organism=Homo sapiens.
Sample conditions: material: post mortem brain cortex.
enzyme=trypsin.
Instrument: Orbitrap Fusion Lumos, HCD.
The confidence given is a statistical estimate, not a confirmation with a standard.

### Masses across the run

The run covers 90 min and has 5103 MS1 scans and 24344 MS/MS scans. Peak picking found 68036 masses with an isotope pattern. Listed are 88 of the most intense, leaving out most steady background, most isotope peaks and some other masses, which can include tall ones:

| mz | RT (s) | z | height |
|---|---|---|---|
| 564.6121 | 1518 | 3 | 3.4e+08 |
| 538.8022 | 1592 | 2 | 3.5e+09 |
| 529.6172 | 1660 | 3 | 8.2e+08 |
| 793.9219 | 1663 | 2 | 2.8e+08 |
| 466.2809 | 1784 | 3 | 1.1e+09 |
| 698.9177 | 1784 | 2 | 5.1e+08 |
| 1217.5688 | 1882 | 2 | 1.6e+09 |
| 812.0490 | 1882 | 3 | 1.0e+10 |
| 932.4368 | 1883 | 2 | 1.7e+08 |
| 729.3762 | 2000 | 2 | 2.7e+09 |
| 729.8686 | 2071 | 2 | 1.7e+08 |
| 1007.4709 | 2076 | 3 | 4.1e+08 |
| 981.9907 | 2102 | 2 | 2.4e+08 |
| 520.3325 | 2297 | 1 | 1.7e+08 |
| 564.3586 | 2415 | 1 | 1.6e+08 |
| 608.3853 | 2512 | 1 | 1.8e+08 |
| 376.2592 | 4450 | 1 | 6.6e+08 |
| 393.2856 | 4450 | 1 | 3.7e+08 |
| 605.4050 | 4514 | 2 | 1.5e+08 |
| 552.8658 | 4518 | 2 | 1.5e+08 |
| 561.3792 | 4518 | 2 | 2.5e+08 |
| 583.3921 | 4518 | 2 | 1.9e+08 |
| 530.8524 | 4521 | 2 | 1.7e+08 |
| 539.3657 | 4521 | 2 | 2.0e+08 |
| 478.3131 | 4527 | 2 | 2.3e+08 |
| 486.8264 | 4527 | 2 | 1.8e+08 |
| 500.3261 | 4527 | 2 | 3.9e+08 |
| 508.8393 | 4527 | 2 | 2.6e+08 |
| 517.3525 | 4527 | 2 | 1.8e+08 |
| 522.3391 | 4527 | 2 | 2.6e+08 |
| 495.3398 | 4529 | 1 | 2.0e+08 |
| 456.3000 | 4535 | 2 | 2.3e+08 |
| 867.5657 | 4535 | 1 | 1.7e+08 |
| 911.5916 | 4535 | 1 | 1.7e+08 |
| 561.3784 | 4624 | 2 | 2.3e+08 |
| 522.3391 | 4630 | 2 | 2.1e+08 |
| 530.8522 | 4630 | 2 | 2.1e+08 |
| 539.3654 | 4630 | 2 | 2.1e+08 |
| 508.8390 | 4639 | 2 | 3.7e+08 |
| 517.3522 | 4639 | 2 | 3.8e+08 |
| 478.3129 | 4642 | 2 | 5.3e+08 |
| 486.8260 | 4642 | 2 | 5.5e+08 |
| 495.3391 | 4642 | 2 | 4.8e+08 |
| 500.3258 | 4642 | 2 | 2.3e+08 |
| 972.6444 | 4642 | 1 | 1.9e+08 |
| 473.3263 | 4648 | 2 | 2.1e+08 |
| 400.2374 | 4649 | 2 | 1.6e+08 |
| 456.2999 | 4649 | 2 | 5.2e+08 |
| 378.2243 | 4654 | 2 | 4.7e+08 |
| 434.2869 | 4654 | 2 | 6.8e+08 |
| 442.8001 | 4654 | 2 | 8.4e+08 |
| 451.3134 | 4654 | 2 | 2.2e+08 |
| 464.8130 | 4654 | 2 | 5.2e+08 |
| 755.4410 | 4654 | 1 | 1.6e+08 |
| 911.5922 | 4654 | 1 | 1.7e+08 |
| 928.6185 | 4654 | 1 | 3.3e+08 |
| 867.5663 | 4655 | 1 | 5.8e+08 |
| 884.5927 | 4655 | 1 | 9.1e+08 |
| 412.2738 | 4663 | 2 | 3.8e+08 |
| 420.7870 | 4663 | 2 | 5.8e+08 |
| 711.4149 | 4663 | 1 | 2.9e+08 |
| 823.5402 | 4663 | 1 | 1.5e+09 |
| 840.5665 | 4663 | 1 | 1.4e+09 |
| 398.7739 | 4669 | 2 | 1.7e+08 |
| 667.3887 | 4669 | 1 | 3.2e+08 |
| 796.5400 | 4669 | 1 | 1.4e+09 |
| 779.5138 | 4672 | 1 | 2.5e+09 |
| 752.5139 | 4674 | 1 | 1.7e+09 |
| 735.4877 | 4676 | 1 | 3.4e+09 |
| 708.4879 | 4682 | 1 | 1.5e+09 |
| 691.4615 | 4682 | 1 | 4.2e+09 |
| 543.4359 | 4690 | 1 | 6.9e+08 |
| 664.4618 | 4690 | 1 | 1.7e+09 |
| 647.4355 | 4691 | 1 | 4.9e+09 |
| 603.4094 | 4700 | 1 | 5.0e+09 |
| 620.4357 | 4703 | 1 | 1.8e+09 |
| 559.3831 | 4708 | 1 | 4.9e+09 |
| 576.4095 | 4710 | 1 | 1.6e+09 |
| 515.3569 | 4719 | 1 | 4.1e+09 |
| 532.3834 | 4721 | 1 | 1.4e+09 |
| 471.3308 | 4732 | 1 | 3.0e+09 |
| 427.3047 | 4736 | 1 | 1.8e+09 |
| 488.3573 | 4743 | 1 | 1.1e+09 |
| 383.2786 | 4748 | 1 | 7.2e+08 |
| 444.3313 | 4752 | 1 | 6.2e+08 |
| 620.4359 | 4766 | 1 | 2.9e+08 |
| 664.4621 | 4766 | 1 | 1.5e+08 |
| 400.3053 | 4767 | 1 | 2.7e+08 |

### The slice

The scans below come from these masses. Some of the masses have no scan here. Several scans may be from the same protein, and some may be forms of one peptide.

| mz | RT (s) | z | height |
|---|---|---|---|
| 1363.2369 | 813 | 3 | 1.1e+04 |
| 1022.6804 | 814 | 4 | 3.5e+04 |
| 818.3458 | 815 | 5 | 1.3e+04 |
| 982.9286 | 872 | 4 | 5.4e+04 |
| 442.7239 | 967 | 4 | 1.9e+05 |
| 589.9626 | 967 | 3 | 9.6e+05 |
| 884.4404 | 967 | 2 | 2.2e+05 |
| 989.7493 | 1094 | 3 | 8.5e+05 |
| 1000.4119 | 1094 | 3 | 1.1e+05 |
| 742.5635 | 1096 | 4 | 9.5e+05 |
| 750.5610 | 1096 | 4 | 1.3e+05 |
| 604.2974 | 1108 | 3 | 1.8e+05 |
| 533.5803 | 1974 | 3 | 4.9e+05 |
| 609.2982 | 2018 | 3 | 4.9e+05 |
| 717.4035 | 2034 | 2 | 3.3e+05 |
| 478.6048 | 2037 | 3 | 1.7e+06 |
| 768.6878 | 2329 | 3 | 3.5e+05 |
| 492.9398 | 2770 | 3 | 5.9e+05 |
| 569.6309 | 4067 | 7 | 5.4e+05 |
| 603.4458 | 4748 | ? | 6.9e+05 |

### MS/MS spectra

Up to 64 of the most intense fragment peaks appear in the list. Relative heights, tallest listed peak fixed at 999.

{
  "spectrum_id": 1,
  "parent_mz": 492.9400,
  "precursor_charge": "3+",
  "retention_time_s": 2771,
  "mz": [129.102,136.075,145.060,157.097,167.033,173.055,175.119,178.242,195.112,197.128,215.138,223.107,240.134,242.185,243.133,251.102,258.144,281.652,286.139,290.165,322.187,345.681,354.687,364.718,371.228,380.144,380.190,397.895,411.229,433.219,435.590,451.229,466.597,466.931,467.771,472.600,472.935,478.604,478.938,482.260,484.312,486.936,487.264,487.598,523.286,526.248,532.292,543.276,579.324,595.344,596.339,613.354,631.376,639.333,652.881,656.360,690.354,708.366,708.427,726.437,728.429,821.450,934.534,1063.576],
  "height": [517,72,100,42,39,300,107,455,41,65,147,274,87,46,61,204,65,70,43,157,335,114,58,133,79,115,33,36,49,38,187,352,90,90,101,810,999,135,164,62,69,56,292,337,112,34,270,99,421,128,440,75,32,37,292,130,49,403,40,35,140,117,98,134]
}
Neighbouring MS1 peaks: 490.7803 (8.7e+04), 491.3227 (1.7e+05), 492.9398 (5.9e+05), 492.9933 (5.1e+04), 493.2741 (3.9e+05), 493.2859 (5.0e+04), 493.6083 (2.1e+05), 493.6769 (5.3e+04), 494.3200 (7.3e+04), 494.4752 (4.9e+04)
Assignments:
| m/z | ion |
|---|---|
| 175.119 | y1 +R |
| 322.187 | y2 +F |
| 451.229 | y3 +E |
| 579.324 | y4 +K |
| 290.165 | y4++ |
| 708.366 | y5 +E |
| 354.687 | y5++ |
| 821.450 | y6 +L |
| 411.229 | y6++ |
| 934.534 | y7 +L |
| 467.771 | y7++ |
| 1063.576 | y8 +E |
| 532.292 | y8++ |
| 596.339 | y9++ +K |
| 397.895 | y9+++ |
| 652.881 | y10++ +L |
| 435.590 | y10+++ |
| 173.055 | b1 +[+43.0058]-E |
| 286.139 | b2 +L |
| 543.276 | b4 +KE |
| 656.360 | b5 +L |
| 433.219 | y3-H2O |
| 281.652 | y4-NH3++ |
| 690.354 | y5-H2O |
| 345.681 | y5-H2O++ |
| 523.286 | y8-H2O++ |
| 526.248 | b4-NH3 |
| 639.333 | b5-NH3 |
| 145.060 | a1 |
| 258.144 | a2 |
| 486.936 | precursor-H2O+++ |
| 487.264 | precursor-NH3+++ |
| 215.138 | int EL-CO |
| 242.185 | int LK |
| 243.133 | int EL |
| 371.228 | int LKE |
| 484.312 | int LKEL |
| 487.598 | precursor-NH3+++ isotope |
Proposed sequence: [+43.0058]-ELKELLEKEFR (prob. 0.90)

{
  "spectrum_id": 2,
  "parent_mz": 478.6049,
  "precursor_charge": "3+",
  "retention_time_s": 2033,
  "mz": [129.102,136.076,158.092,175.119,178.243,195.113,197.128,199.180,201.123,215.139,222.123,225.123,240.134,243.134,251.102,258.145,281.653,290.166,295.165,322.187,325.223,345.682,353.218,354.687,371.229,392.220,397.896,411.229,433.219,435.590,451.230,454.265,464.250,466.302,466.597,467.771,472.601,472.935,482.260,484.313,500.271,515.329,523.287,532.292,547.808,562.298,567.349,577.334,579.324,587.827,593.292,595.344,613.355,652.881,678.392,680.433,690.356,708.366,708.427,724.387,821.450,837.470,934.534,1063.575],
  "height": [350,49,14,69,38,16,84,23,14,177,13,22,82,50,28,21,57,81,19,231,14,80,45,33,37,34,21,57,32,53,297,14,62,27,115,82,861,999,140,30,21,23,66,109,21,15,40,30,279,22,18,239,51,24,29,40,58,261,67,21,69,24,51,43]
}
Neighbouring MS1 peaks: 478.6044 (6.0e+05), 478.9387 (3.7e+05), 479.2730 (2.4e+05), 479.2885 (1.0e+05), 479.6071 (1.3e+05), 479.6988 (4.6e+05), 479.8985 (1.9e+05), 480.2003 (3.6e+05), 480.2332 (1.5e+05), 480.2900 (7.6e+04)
Against scan 1, this peptide measures about 43.01 Da lighter. The peaks in common include scan 1's y6++, y7, y7++, y8, y8++, y9+++, y10++ and y10+++. Shifted by that mass: that scan's b2 to 243.134, b4 to 500.271, b5 to 613.355.
Assignments:
| m/z | ion |
|---|---|
| 175.119 | y1 +R |
| 322.187 | y2 +F |
| 451.230 | y3 +E |
| 579.324 | y4 +K |
| 290.166 | y4++ |
| 708.366 | y5 +E |
| 354.687 | y5++ |
| 821.450 | y6 +L |
| 411.229 | y6++ |
| 934.534 | y7 +L |
| 467.771 | y7++ |
| 1063.575 | y8 +E |
| 532.292 | y8++ |
| 397.896 | y9+++ +K |
| 652.881 | y10++ +L |
| 435.590 | y10+++ |
| 243.134 | b2 +EL |
| 371.229 | b3 +K |
| 500.271 | b4 +E |
| 613.355 | b5 +L |
| 158.092 | y1-NH3 |
| 433.219 | y3-H2O |
| 562.298 | y4-NH3 |
| 281.653 | y4-NH3++ |
| 690.356 | y5-H2O |
| 345.682 | y5-H2O++ |
| 523.287 | y8-H2O++ |
| 587.827 | y9-NH3++ |
| 225.123 | b2-H2O |
| 353.218 | b3-H2O |
| 482.260 | b4-H2O |
| 595.344 | b5-H2O |
| 708.427 | b6-H2O |
| 837.470 | b7-H2O |
| 547.808 | b9-H2O++ |
| 215.139 | a2 |
| 472.601 | precursor-H2O+++ |
| 240.134 | int KE-H2O |
| 258.145 | int KE |
| 484.313 | int LKEL |
| 472.935 | precursor-H2O+++ isotope |
Proposed sequence: ELKELLEKEFR (prob. 0.99)

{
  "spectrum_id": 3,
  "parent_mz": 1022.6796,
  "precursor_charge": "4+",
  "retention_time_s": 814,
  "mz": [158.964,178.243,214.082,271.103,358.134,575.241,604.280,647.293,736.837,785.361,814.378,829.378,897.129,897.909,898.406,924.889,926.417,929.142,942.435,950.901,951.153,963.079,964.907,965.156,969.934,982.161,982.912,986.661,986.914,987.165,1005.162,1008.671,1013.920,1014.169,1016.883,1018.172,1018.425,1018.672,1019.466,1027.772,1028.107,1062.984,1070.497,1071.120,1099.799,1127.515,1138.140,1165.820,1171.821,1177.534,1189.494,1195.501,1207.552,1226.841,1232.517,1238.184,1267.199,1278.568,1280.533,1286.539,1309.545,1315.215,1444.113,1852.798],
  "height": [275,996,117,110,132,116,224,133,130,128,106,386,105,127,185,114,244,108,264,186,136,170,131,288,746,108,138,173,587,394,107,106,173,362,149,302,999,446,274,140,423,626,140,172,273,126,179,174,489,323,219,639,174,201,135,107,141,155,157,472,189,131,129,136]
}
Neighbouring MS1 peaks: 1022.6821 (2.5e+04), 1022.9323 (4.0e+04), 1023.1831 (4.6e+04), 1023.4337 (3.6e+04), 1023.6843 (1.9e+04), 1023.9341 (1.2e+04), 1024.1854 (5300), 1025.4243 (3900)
Assignments:
| m/z | ion |
|---|---|
| 814.378 | y7 |
| 942.435 | y8 +Q |
| 1070.497 | y9 +Q |
| 1207.552 | y10 +H |
| 604.280 | y10++ |
| 736.837 | y13++ +AGH |
| 829.378 | y15++ +GQ |
| 897.909 | y16++ +H |
| 926.417 | y17++ +G |
| 969.934 | y18++ +S |
| 1019.466 | y19++ +V |
| 1062.984 | y20++ +S |
| 1177.534 | y22++ +TQ |
| 785.361 | y22+++ |
| 1278.568 | y24++ +SD |
| 1444.113 | y27++ +SED |
| 963.079 | y27+++ |
| 1027.772 | y29+++ +GH |
| 1099.799 | y31+++ +SE |
| 1138.140 | y32+++ +D |
| 1171.821 | y33+++ +T |
| 1195.501 | y34+++ +A |
| 1238.184 | y35+++ +Q |
| 1267.199 | y36+++ +S |
| 964.907 | y37++++ +G |
| 1315.215 | y38+++ +S |
| 986.661 | y38++++ |
| 575.241 | b7 |
| 214.082 | b3-H2O |
| 271.103 | b4-H2O |
| 358.134 | b5-H2O |
| 1016.883 | b21-H2O++ |
| 1018.172 | precursor-H2O++++ |
| 1018.425 | precursor-NH3++++ |
| 898.406 | y16++ isotope |
| 965.156 | y37++++ isotope |
| 986.914 | y38++++ isotope |
| 987.165 | y38++++ 2nd isotope |
| 1018.672 | precursor-NH3++++ isotope |
| 1028.107 | y29+++ isotope |
Proposed sequence: GSSGSQATDSEGHSEDSDTQSVSGHGQAGHHQQSHQESAR (prob. 0.99)

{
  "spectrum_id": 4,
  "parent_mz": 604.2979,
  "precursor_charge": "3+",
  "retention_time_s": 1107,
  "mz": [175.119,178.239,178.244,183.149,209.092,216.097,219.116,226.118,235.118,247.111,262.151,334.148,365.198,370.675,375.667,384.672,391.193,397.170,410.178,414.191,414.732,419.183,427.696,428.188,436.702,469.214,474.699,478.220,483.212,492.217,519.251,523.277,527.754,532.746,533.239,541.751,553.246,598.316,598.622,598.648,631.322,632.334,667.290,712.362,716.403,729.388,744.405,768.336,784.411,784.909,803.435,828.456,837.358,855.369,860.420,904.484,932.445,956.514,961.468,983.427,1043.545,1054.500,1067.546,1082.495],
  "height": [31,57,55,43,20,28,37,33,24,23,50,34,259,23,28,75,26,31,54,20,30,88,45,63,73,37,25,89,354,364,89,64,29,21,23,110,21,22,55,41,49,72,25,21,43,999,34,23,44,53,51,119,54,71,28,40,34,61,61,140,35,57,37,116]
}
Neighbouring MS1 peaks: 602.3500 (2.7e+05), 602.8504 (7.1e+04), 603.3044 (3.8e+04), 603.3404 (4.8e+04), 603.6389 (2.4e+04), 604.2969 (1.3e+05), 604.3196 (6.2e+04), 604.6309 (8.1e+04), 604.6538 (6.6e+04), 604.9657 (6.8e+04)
Assignments:
| m/z | ion |
|---|---|
| 175.119 | y1 +R |
| 262.151 | y2 +S |
| 391.193 | y3 +E |
| 519.251 | y4 +Q |
| 632.334 | y5 +L |
| 729.388 | y6 +P |
| 365.198 | y6++ |
| 828.456 | y7 +V |
| 414.732 | y7++ |
| 956.514 | y8 +Q |
| 1043.545 | y9 +S |
| 553.246 | b4 |
| 667.290 | b5 +N |
| 334.148 | b5++ |
| 768.336 | b6 +T |
| 384.672 | b6++ |
| 855.369 | b7 +S |
| 428.188 | b7++ |
| 983.427 | b8 +Q |
| 492.217 | b8++ |
| 1082.495 | b9 +V |
| 541.751 | b9++ |
| 712.362 | y6-NH3 |
| 375.667 | b6-H2O++ |
| 837.358 | b7-H2O |
| 419.183 | b7-H2O++ |
| 483.212 | b8-H2O++ |
| 532.746 | b9-H2O++ |
| 533.239 | b9-NH3++ |
| 1054.500 | a9 |
| 598.622 | precursor-NH3+++ |
| 216.097 | int NT |
Proposed sequence: [+43.0058]-SRHENTSQVPLQESR (prob. 0.75)

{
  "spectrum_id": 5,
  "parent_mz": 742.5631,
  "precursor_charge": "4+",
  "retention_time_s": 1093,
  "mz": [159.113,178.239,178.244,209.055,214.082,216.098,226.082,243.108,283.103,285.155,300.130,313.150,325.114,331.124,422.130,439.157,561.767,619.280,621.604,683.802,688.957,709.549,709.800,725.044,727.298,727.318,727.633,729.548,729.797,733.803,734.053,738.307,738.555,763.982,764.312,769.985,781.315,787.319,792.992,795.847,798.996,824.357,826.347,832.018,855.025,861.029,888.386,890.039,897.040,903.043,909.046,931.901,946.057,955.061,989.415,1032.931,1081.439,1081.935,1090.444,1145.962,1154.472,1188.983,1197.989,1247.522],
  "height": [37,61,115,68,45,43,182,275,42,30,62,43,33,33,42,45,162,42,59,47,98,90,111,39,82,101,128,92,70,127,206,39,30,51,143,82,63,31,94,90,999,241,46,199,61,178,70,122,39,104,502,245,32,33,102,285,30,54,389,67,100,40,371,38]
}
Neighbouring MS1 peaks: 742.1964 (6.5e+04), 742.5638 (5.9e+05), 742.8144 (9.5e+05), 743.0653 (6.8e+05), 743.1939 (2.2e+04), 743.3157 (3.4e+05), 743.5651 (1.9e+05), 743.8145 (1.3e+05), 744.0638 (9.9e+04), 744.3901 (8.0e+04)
Assignments:
| m/z | ion |
|---|---|
| 561.767 | y10++ |
| 619.280 | y11++ +D |
| 683.802 | y12++ +E |
| 727.318 | y13++ +S |
| 795.847 | y14++ +H |
| 824.357 | y15++ +G |
| 888.386 | y16++ +Q |
| 931.901 | y17++ +S |
| 621.604 | y17+++ |
| 989.415 | y18++ +D |
| 1032.931 | y19++ +S |
| 688.957 | y19+++ |
| 1090.444 | y20++ +D |
| 727.298 | y20+++ |
| 1154.472 | y21++ +Q |
| 769.985 | y21+++ |
| 1197.989 | y22++ +S |
| 798.996 | y22+++ |
| 1247.522 | y23++ +V |
| 832.018 | y23+++ |
| 861.029 | y24+++ +S |
| 890.039 | y25+++ +S |
| 909.046 | y26+++ +G |
| 243.108 | b2 +NQ |
| 300.130 | b3 +G |
| 1081.439 | y20-H2O++ |
| 1081.935 | y20-NH3++ |
| 1145.962 | y21-NH3++ |
| 1188.983 | y22-H2O++ |
| 226.082 | b2-NH3 |
| 283.103 | b3-NH3 |
| 738.307 | precursor-NH3++++ |
| 216.098 | int SQ |
| 331.124 | int SQD |
| 727.633 | y20+++ isotope |
| 738.555 | precursor-NH3++++ isotope |
Proposed sequence: NQGSSVSQDSDSQGHSEDSERWSGSASR (prob. 0.99)

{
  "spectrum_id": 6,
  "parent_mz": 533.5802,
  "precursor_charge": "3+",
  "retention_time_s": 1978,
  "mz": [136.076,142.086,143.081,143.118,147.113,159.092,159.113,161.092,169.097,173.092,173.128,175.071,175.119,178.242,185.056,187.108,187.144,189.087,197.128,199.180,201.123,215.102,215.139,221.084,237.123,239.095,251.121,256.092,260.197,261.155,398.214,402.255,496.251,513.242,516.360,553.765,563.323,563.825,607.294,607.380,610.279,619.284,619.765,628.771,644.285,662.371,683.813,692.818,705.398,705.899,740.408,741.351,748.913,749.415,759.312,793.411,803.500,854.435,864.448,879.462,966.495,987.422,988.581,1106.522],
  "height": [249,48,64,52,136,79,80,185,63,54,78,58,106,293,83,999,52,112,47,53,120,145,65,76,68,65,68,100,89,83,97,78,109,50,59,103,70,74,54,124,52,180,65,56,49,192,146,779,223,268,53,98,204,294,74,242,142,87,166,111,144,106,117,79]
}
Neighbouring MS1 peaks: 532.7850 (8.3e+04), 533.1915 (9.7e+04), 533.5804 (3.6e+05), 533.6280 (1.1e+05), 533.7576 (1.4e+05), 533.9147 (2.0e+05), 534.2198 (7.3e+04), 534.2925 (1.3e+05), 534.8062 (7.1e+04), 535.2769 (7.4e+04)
Assignments:
| m/z | ion |
|---|---|
| 147.113 | y1 +K |
| 261.155 | y2 +N |
| 398.214 | y3 +H |
| 513.242 | y4 +D |
| 741.351 | y6 +DI |
| 854.435 | y7 +L |
| 496.251 | y8++ +H |
| 1106.522 | y9 +D |
| 553.765 | y9++ |
| 619.284 | y10++ +M |
| 692.818 | y11++ +F |
| 215.102 | b2 +DV |
| 610.279 | y10-H2O++ |
| 683.813 | y11-H2O++ |
| 187.108 | a2 |
Proposed sequence: DVFMDHLDIDHNK (prob. 0.99)

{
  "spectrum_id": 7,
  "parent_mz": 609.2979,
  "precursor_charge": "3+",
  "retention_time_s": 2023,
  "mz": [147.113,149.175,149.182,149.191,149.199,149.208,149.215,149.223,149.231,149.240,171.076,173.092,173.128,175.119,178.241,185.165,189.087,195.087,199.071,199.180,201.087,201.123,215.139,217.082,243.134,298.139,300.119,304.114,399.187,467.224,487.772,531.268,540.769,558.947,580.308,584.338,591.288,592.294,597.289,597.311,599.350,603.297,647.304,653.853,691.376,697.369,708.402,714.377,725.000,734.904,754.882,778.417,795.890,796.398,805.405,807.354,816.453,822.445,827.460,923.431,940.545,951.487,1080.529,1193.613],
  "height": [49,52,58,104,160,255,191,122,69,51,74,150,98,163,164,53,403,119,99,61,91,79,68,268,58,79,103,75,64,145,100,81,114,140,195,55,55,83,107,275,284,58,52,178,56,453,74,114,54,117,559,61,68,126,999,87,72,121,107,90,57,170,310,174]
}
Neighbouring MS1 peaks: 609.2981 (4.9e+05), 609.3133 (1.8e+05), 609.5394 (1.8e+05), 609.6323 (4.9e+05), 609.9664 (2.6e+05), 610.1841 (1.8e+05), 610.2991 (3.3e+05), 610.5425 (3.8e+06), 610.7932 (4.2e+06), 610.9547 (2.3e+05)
Assignments:
| m/z | ion |
|---|---|
| 175.119 | y1 +R |
| 467.224 | y3 +YE |
| 580.308 | y4 +I |
| 708.402 | y5 +K |
| 822.445 | y6 +N |
| 951.487 | y7 +E |
| 1080.529 | y8 +E |
| 540.769 | y8++ |
| 1193.613 | y9 +L |
| 597.311 | y9++ |
| 653.853 | y10++ +L |
| 697.369 | y11++ +S |
| 754.882 | y12++ +D |
| 805.405 | y13++ +T |
| 217.082 | b2 +DT |
| 691.376 | y5-NH3 |
| 796.398 | y13-H2O++ |
| 199.071 | b2-H2O |
| 300.119 | b3-H2O |
| 189.087 | a2 |
| 603.297 | precursor-H2O+++ |
| 173.128 | int SL-CO |
| 201.123 | int SL |
| 215.139 | int LE-CO |
| 243.134 | int LE |
| 304.114 | int TDS |
Proposed sequence: DTTDSLLEENKIYER (prob. 0.99)

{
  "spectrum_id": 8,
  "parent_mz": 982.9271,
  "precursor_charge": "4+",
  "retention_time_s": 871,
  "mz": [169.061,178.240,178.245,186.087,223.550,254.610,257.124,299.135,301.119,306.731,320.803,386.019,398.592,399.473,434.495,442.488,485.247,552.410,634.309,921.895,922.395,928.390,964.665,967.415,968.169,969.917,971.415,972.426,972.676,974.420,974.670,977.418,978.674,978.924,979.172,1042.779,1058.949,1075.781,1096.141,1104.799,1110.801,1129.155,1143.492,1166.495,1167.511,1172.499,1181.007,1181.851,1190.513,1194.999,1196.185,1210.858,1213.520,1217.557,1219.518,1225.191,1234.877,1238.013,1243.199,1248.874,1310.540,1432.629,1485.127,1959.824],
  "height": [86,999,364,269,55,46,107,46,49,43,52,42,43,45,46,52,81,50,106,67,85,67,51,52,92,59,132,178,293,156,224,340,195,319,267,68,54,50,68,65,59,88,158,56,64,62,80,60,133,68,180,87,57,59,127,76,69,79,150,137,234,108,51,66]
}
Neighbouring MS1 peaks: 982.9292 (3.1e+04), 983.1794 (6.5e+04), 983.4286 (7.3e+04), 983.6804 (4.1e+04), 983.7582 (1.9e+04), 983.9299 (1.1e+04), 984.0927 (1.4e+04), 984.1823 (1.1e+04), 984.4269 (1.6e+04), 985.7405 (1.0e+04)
Assignments:
| m/z | ion |
|---|---|
| 485.247 | y5 |
| 1217.557 | y12 |
| 922.395 | y18++ |
| 1058.949 | y21++ +ASD |
| 1166.495 | y23++ +SQ |
| 1194.999 | y24++ +G |
| 1310.540 | y27++ +GSS |
| 1042.779 | y31+++ |
| 186.087 | b2 +GQ |
| 257.124 | b3 +A |
| 169.061 | b2-NH3 |
| 978.674 | precursor-NH3++++ |
| 978.924 | precursor-NH3++++ isotope |
| 979.172 | precursor-NH3++++ 2nd isotope |
Proposed sequence: GQASSAVSDRGHRGSSGSQASDSEGHSEN[+0.9840]SDTQSVSGHGK (prob. 0.60) / GQASSAVSDRGHRGSSGSQASDSEGHSENSDTQ[+0.9840]SVSGHGK (prob. 0.10)

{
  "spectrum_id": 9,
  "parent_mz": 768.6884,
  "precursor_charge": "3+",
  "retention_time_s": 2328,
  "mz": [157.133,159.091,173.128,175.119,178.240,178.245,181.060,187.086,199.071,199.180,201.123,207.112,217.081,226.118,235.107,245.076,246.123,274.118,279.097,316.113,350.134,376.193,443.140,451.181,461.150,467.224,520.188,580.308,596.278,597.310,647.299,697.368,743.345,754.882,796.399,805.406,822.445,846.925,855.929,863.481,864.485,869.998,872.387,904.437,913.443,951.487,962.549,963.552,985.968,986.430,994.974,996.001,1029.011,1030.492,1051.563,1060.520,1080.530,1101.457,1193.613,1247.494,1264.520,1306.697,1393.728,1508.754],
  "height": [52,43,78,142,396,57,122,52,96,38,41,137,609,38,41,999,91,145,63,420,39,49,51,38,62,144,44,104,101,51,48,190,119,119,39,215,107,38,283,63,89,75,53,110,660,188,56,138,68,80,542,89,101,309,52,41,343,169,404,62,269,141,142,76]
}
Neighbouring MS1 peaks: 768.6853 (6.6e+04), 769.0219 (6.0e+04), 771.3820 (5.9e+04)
Compared with scan 7, this peptide measures about 478.17 Da heavier. Shared peaks include scan 7's y6, y7, y8, y9, y9++, y11++, y12++ and y13++.
Assignments:
| m/z | ion |
|---|---|
| 175.119 | y1 +R |
| 467.224 | y3 +YE |
| 580.308 | y4 +I |
| 822.445 | y6 +NK |
| 951.487 | y7 +E |
| 1080.530 | y8 +E |
| 1193.613 | y9 +L |
| 597.310 | y9++ |
| 1306.697 | y10 +L |
| 1393.728 | y11 +S |
| 697.368 | y11++ |
| 1508.754 | y12 +D |
| 754.882 | y12++ |
| 805.406 | y13++ +T |
| 855.929 | y14++ +T |
| 913.443 | y15++ +D |
| 994.974 | y16++ +Y |
| 1030.492 | y17++ +A |
| 245.076 | b2 +DE |
| 316.113 | b3 +A |
| 796.399 | y13-H2O++ |
| 846.925 | y14-H2O++ |
| 904.437 | y15-H2O++ |
| 985.968 | y16-H2O++ |
| 217.081 | a2 |
| 173.128 | int SL-CO |
| 201.123 | int SL |
| 207.112 | int AY-CO |
| 235.107 | int AY |
| 279.097 | int YD |
| 350.134 | int AYD |
| 451.181 | int AYDT |
Proposed sequence: DEAYDTTDSLLEENKIYER (prob. 0.99)

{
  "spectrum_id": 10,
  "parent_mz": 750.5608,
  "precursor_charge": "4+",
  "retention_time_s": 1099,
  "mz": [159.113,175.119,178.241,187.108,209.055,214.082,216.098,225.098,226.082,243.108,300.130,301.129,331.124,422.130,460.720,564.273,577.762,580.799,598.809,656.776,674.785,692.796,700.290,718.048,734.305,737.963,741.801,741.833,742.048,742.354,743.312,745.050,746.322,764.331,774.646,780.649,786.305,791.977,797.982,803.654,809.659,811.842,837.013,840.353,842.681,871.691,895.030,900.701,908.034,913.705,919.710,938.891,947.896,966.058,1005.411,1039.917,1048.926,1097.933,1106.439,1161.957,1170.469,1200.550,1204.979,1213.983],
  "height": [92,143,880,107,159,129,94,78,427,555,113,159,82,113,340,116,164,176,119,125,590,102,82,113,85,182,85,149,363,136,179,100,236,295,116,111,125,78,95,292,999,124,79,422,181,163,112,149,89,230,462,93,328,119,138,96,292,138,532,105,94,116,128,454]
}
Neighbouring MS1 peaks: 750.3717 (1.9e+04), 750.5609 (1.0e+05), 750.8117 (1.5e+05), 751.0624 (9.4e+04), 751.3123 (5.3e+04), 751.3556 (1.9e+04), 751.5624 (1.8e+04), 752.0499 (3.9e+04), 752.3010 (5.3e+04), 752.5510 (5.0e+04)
Relative to scan 5, this peptide measures about 31.99 Da heavier. Recurring here: that scan's b2 and b3. Shifted by that mass, divided by the ion's charge: scan 5's y10++ to 577.762, y13++ to 743.312, y14++ to 811.842, y15++ to 840.353, y17++ to 947.896.
Assignments:
| m/z | ion |
|---|---|
| 175.119 | y1 +R |
| 564.273 | y6 |
| 577.762 | y10++ |
| 743.312 | y13++ +SED |
| 811.842 | y14++ +H |
| 840.353 | y15++ +G |
| 947.896 | y17++ +SQ |
| 1005.411 | y18++ +D |
| 1048.926 | y19++ +S |
| 1106.439 | y20++ +D |
| 737.963 | y20+++ |
| 1170.469 | y21++ +Q |
| 780.649 | y21+++ |
| 1213.983 | y22++ +S |
| 809.659 | y22+++ |
| 842.681 | y23+++ +V |
| 871.691 | y24+++ +S |
| 900.701 | y25+++ +S |
| 919.710 | y26+++ +G |
| 243.108 | b2 +NQ |
| 300.130 | b3 +G |
| 764.331 | y7-H2O |
| 460.720 | y8-H2O++ |
| 734.305 | y13-H2O++ |
| 938.891 | y17-H2O++ |
| 1039.917 | y19-H2O++ |
| 1097.933 | y20-NH3++ |
| 1161.957 | y21-NH3++ |
| 1204.979 | y22-H2O++ |
| 225.098 | b2-H2O |
| 226.082 | b2-NH3 |
| 159.113 | int SV-CO |
| 187.108 | int SV |
| 216.098 | int SQ |
| 331.124 | int SQD |
Proposed sequence: NQGSSVSQDSDSQGHSEDSERW[+31.9898]SGSASR (prob. 0.85)

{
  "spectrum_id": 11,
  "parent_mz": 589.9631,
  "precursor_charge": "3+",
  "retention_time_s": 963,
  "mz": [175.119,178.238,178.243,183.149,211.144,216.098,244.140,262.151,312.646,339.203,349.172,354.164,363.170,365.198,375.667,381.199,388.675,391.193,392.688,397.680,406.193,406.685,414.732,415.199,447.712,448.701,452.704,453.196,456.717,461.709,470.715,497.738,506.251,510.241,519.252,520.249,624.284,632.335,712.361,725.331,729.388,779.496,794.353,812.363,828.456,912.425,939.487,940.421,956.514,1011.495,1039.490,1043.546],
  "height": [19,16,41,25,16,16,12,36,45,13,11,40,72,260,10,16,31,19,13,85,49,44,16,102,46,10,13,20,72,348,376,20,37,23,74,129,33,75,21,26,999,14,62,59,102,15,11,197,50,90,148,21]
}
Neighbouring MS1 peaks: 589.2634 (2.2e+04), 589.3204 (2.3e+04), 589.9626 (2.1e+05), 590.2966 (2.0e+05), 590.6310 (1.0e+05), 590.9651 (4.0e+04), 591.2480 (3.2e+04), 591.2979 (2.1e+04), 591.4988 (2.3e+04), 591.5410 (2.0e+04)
Assignments:
| m/z | ion |
|---|---|
| 175.119 | y1 +R |
| 262.151 | y2 +S |
| 391.193 | y3 +E |
| 519.252 | y4 +Q |
| 632.335 | y5 +L |
| 729.388 | y6 +P |
| 365.198 | y6++ |
| 828.456 | y7 +V |
| 414.732 | y7++ |
| 956.514 | y8 +Q |
| 1043.546 | y9 +S |
| 244.140 | b2 +SR |
| 381.199 | b3 +H |
| 510.241 | b4 +E |
| 624.284 | b5 +N |
| 312.646 | b5++ |
| 725.331 | b6 +T |
| 363.170 | b6++ |
| 812.363 | b7 +S |
| 406.685 | b7++ |
| 940.421 | b8 +Q |
| 470.715 | b8++ |
| 1039.490 | b9 +V |
| 520.249 | b9++ |
| 712.361 | y6-NH3 |
| 939.487 | y8-NH3 |
| 354.164 | b6-H2O++ |
| 794.353 | b7-H2O |
| 397.680 | b7-H2O++ |
| 461.709 | b8-H2O++ |
| 912.425 | a8 |
| 1011.495 | a9 |
| 183.149 | int PL-CO |
| 211.144 | int PL |
| 216.098 | int NT |
| 339.203 | int PLQ |
Proposed sequence: SRHENTSQVPLQESR (prob. 0.99)

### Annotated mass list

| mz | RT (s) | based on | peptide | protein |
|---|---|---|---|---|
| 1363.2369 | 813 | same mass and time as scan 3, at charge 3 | GSSGSQATDSEGHSEDSDTQSVSGHGQAGHHQQSHQESAR | FLG |
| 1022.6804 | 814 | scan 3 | GSSGSQATDSEGHSEDSDTQSVSGHGQAGHHQQSHQESAR | FLG |
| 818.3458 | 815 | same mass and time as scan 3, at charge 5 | GSSGSQATDSEGHSEDSDTQSVSGHGQAGHHQQSHQESAR | FLG |
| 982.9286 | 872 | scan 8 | GQASSAVSDRGHRGSSGSQASDSEGHSEN[+0.9840]SDTQSVSGHGK (uncertain) | FLG, if the peptide is right |
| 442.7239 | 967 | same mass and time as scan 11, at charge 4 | SRHENTSQVPLQESR | FLG |
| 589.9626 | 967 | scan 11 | SRHENTSQVPLQESR | FLG |
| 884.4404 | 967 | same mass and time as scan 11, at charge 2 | SRHENTSQVPLQESR | FLG |
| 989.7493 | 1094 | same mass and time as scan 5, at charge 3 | NQGSSVSQDSDSQGHSEDSERWSGSASR | FLG |
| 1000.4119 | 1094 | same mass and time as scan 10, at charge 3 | NQGSSVSQDSDSQGHSEDSERW[+31.9898]SGSASR | FLG |
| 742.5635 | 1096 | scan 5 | NQGSSVSQDSDSQGHSEDSERWSGSASR | FLG |
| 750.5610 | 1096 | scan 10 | NQGSSVSQDSDSQGHSEDSERW[+31.9898]SGSASR | FLG |
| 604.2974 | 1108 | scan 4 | [+43.0058]-SRHENTSQVPLQESR (uncertain) | FLG, if the peptide is right |
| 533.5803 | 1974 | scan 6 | DVFMDHLDIDHNK | FLG |
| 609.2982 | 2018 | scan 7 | DTTDSLLEENKIYER | FLG |
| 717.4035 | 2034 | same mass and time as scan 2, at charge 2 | ELKELLEKEFR | FLG |
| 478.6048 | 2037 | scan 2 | ELKELLEKEFR | FLG |
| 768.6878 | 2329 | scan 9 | DEAYDTTDSLLEENKIYER | FLG |
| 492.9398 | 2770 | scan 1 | [+43.0058]-ELKELLEKEFR | FLG |
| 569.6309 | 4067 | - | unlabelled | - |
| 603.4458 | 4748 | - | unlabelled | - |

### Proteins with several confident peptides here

- Scans 1, 2, 3, 5, 6, 7, 9, 10 and 11: 7 peptides of Filaggrin (FLG, P20930). These scans cover residues 32-42, 55-67, 241-259, 274-288, 616-643 and 741-780 of its 4061 residues. Scans 4 and 8 may belong here too.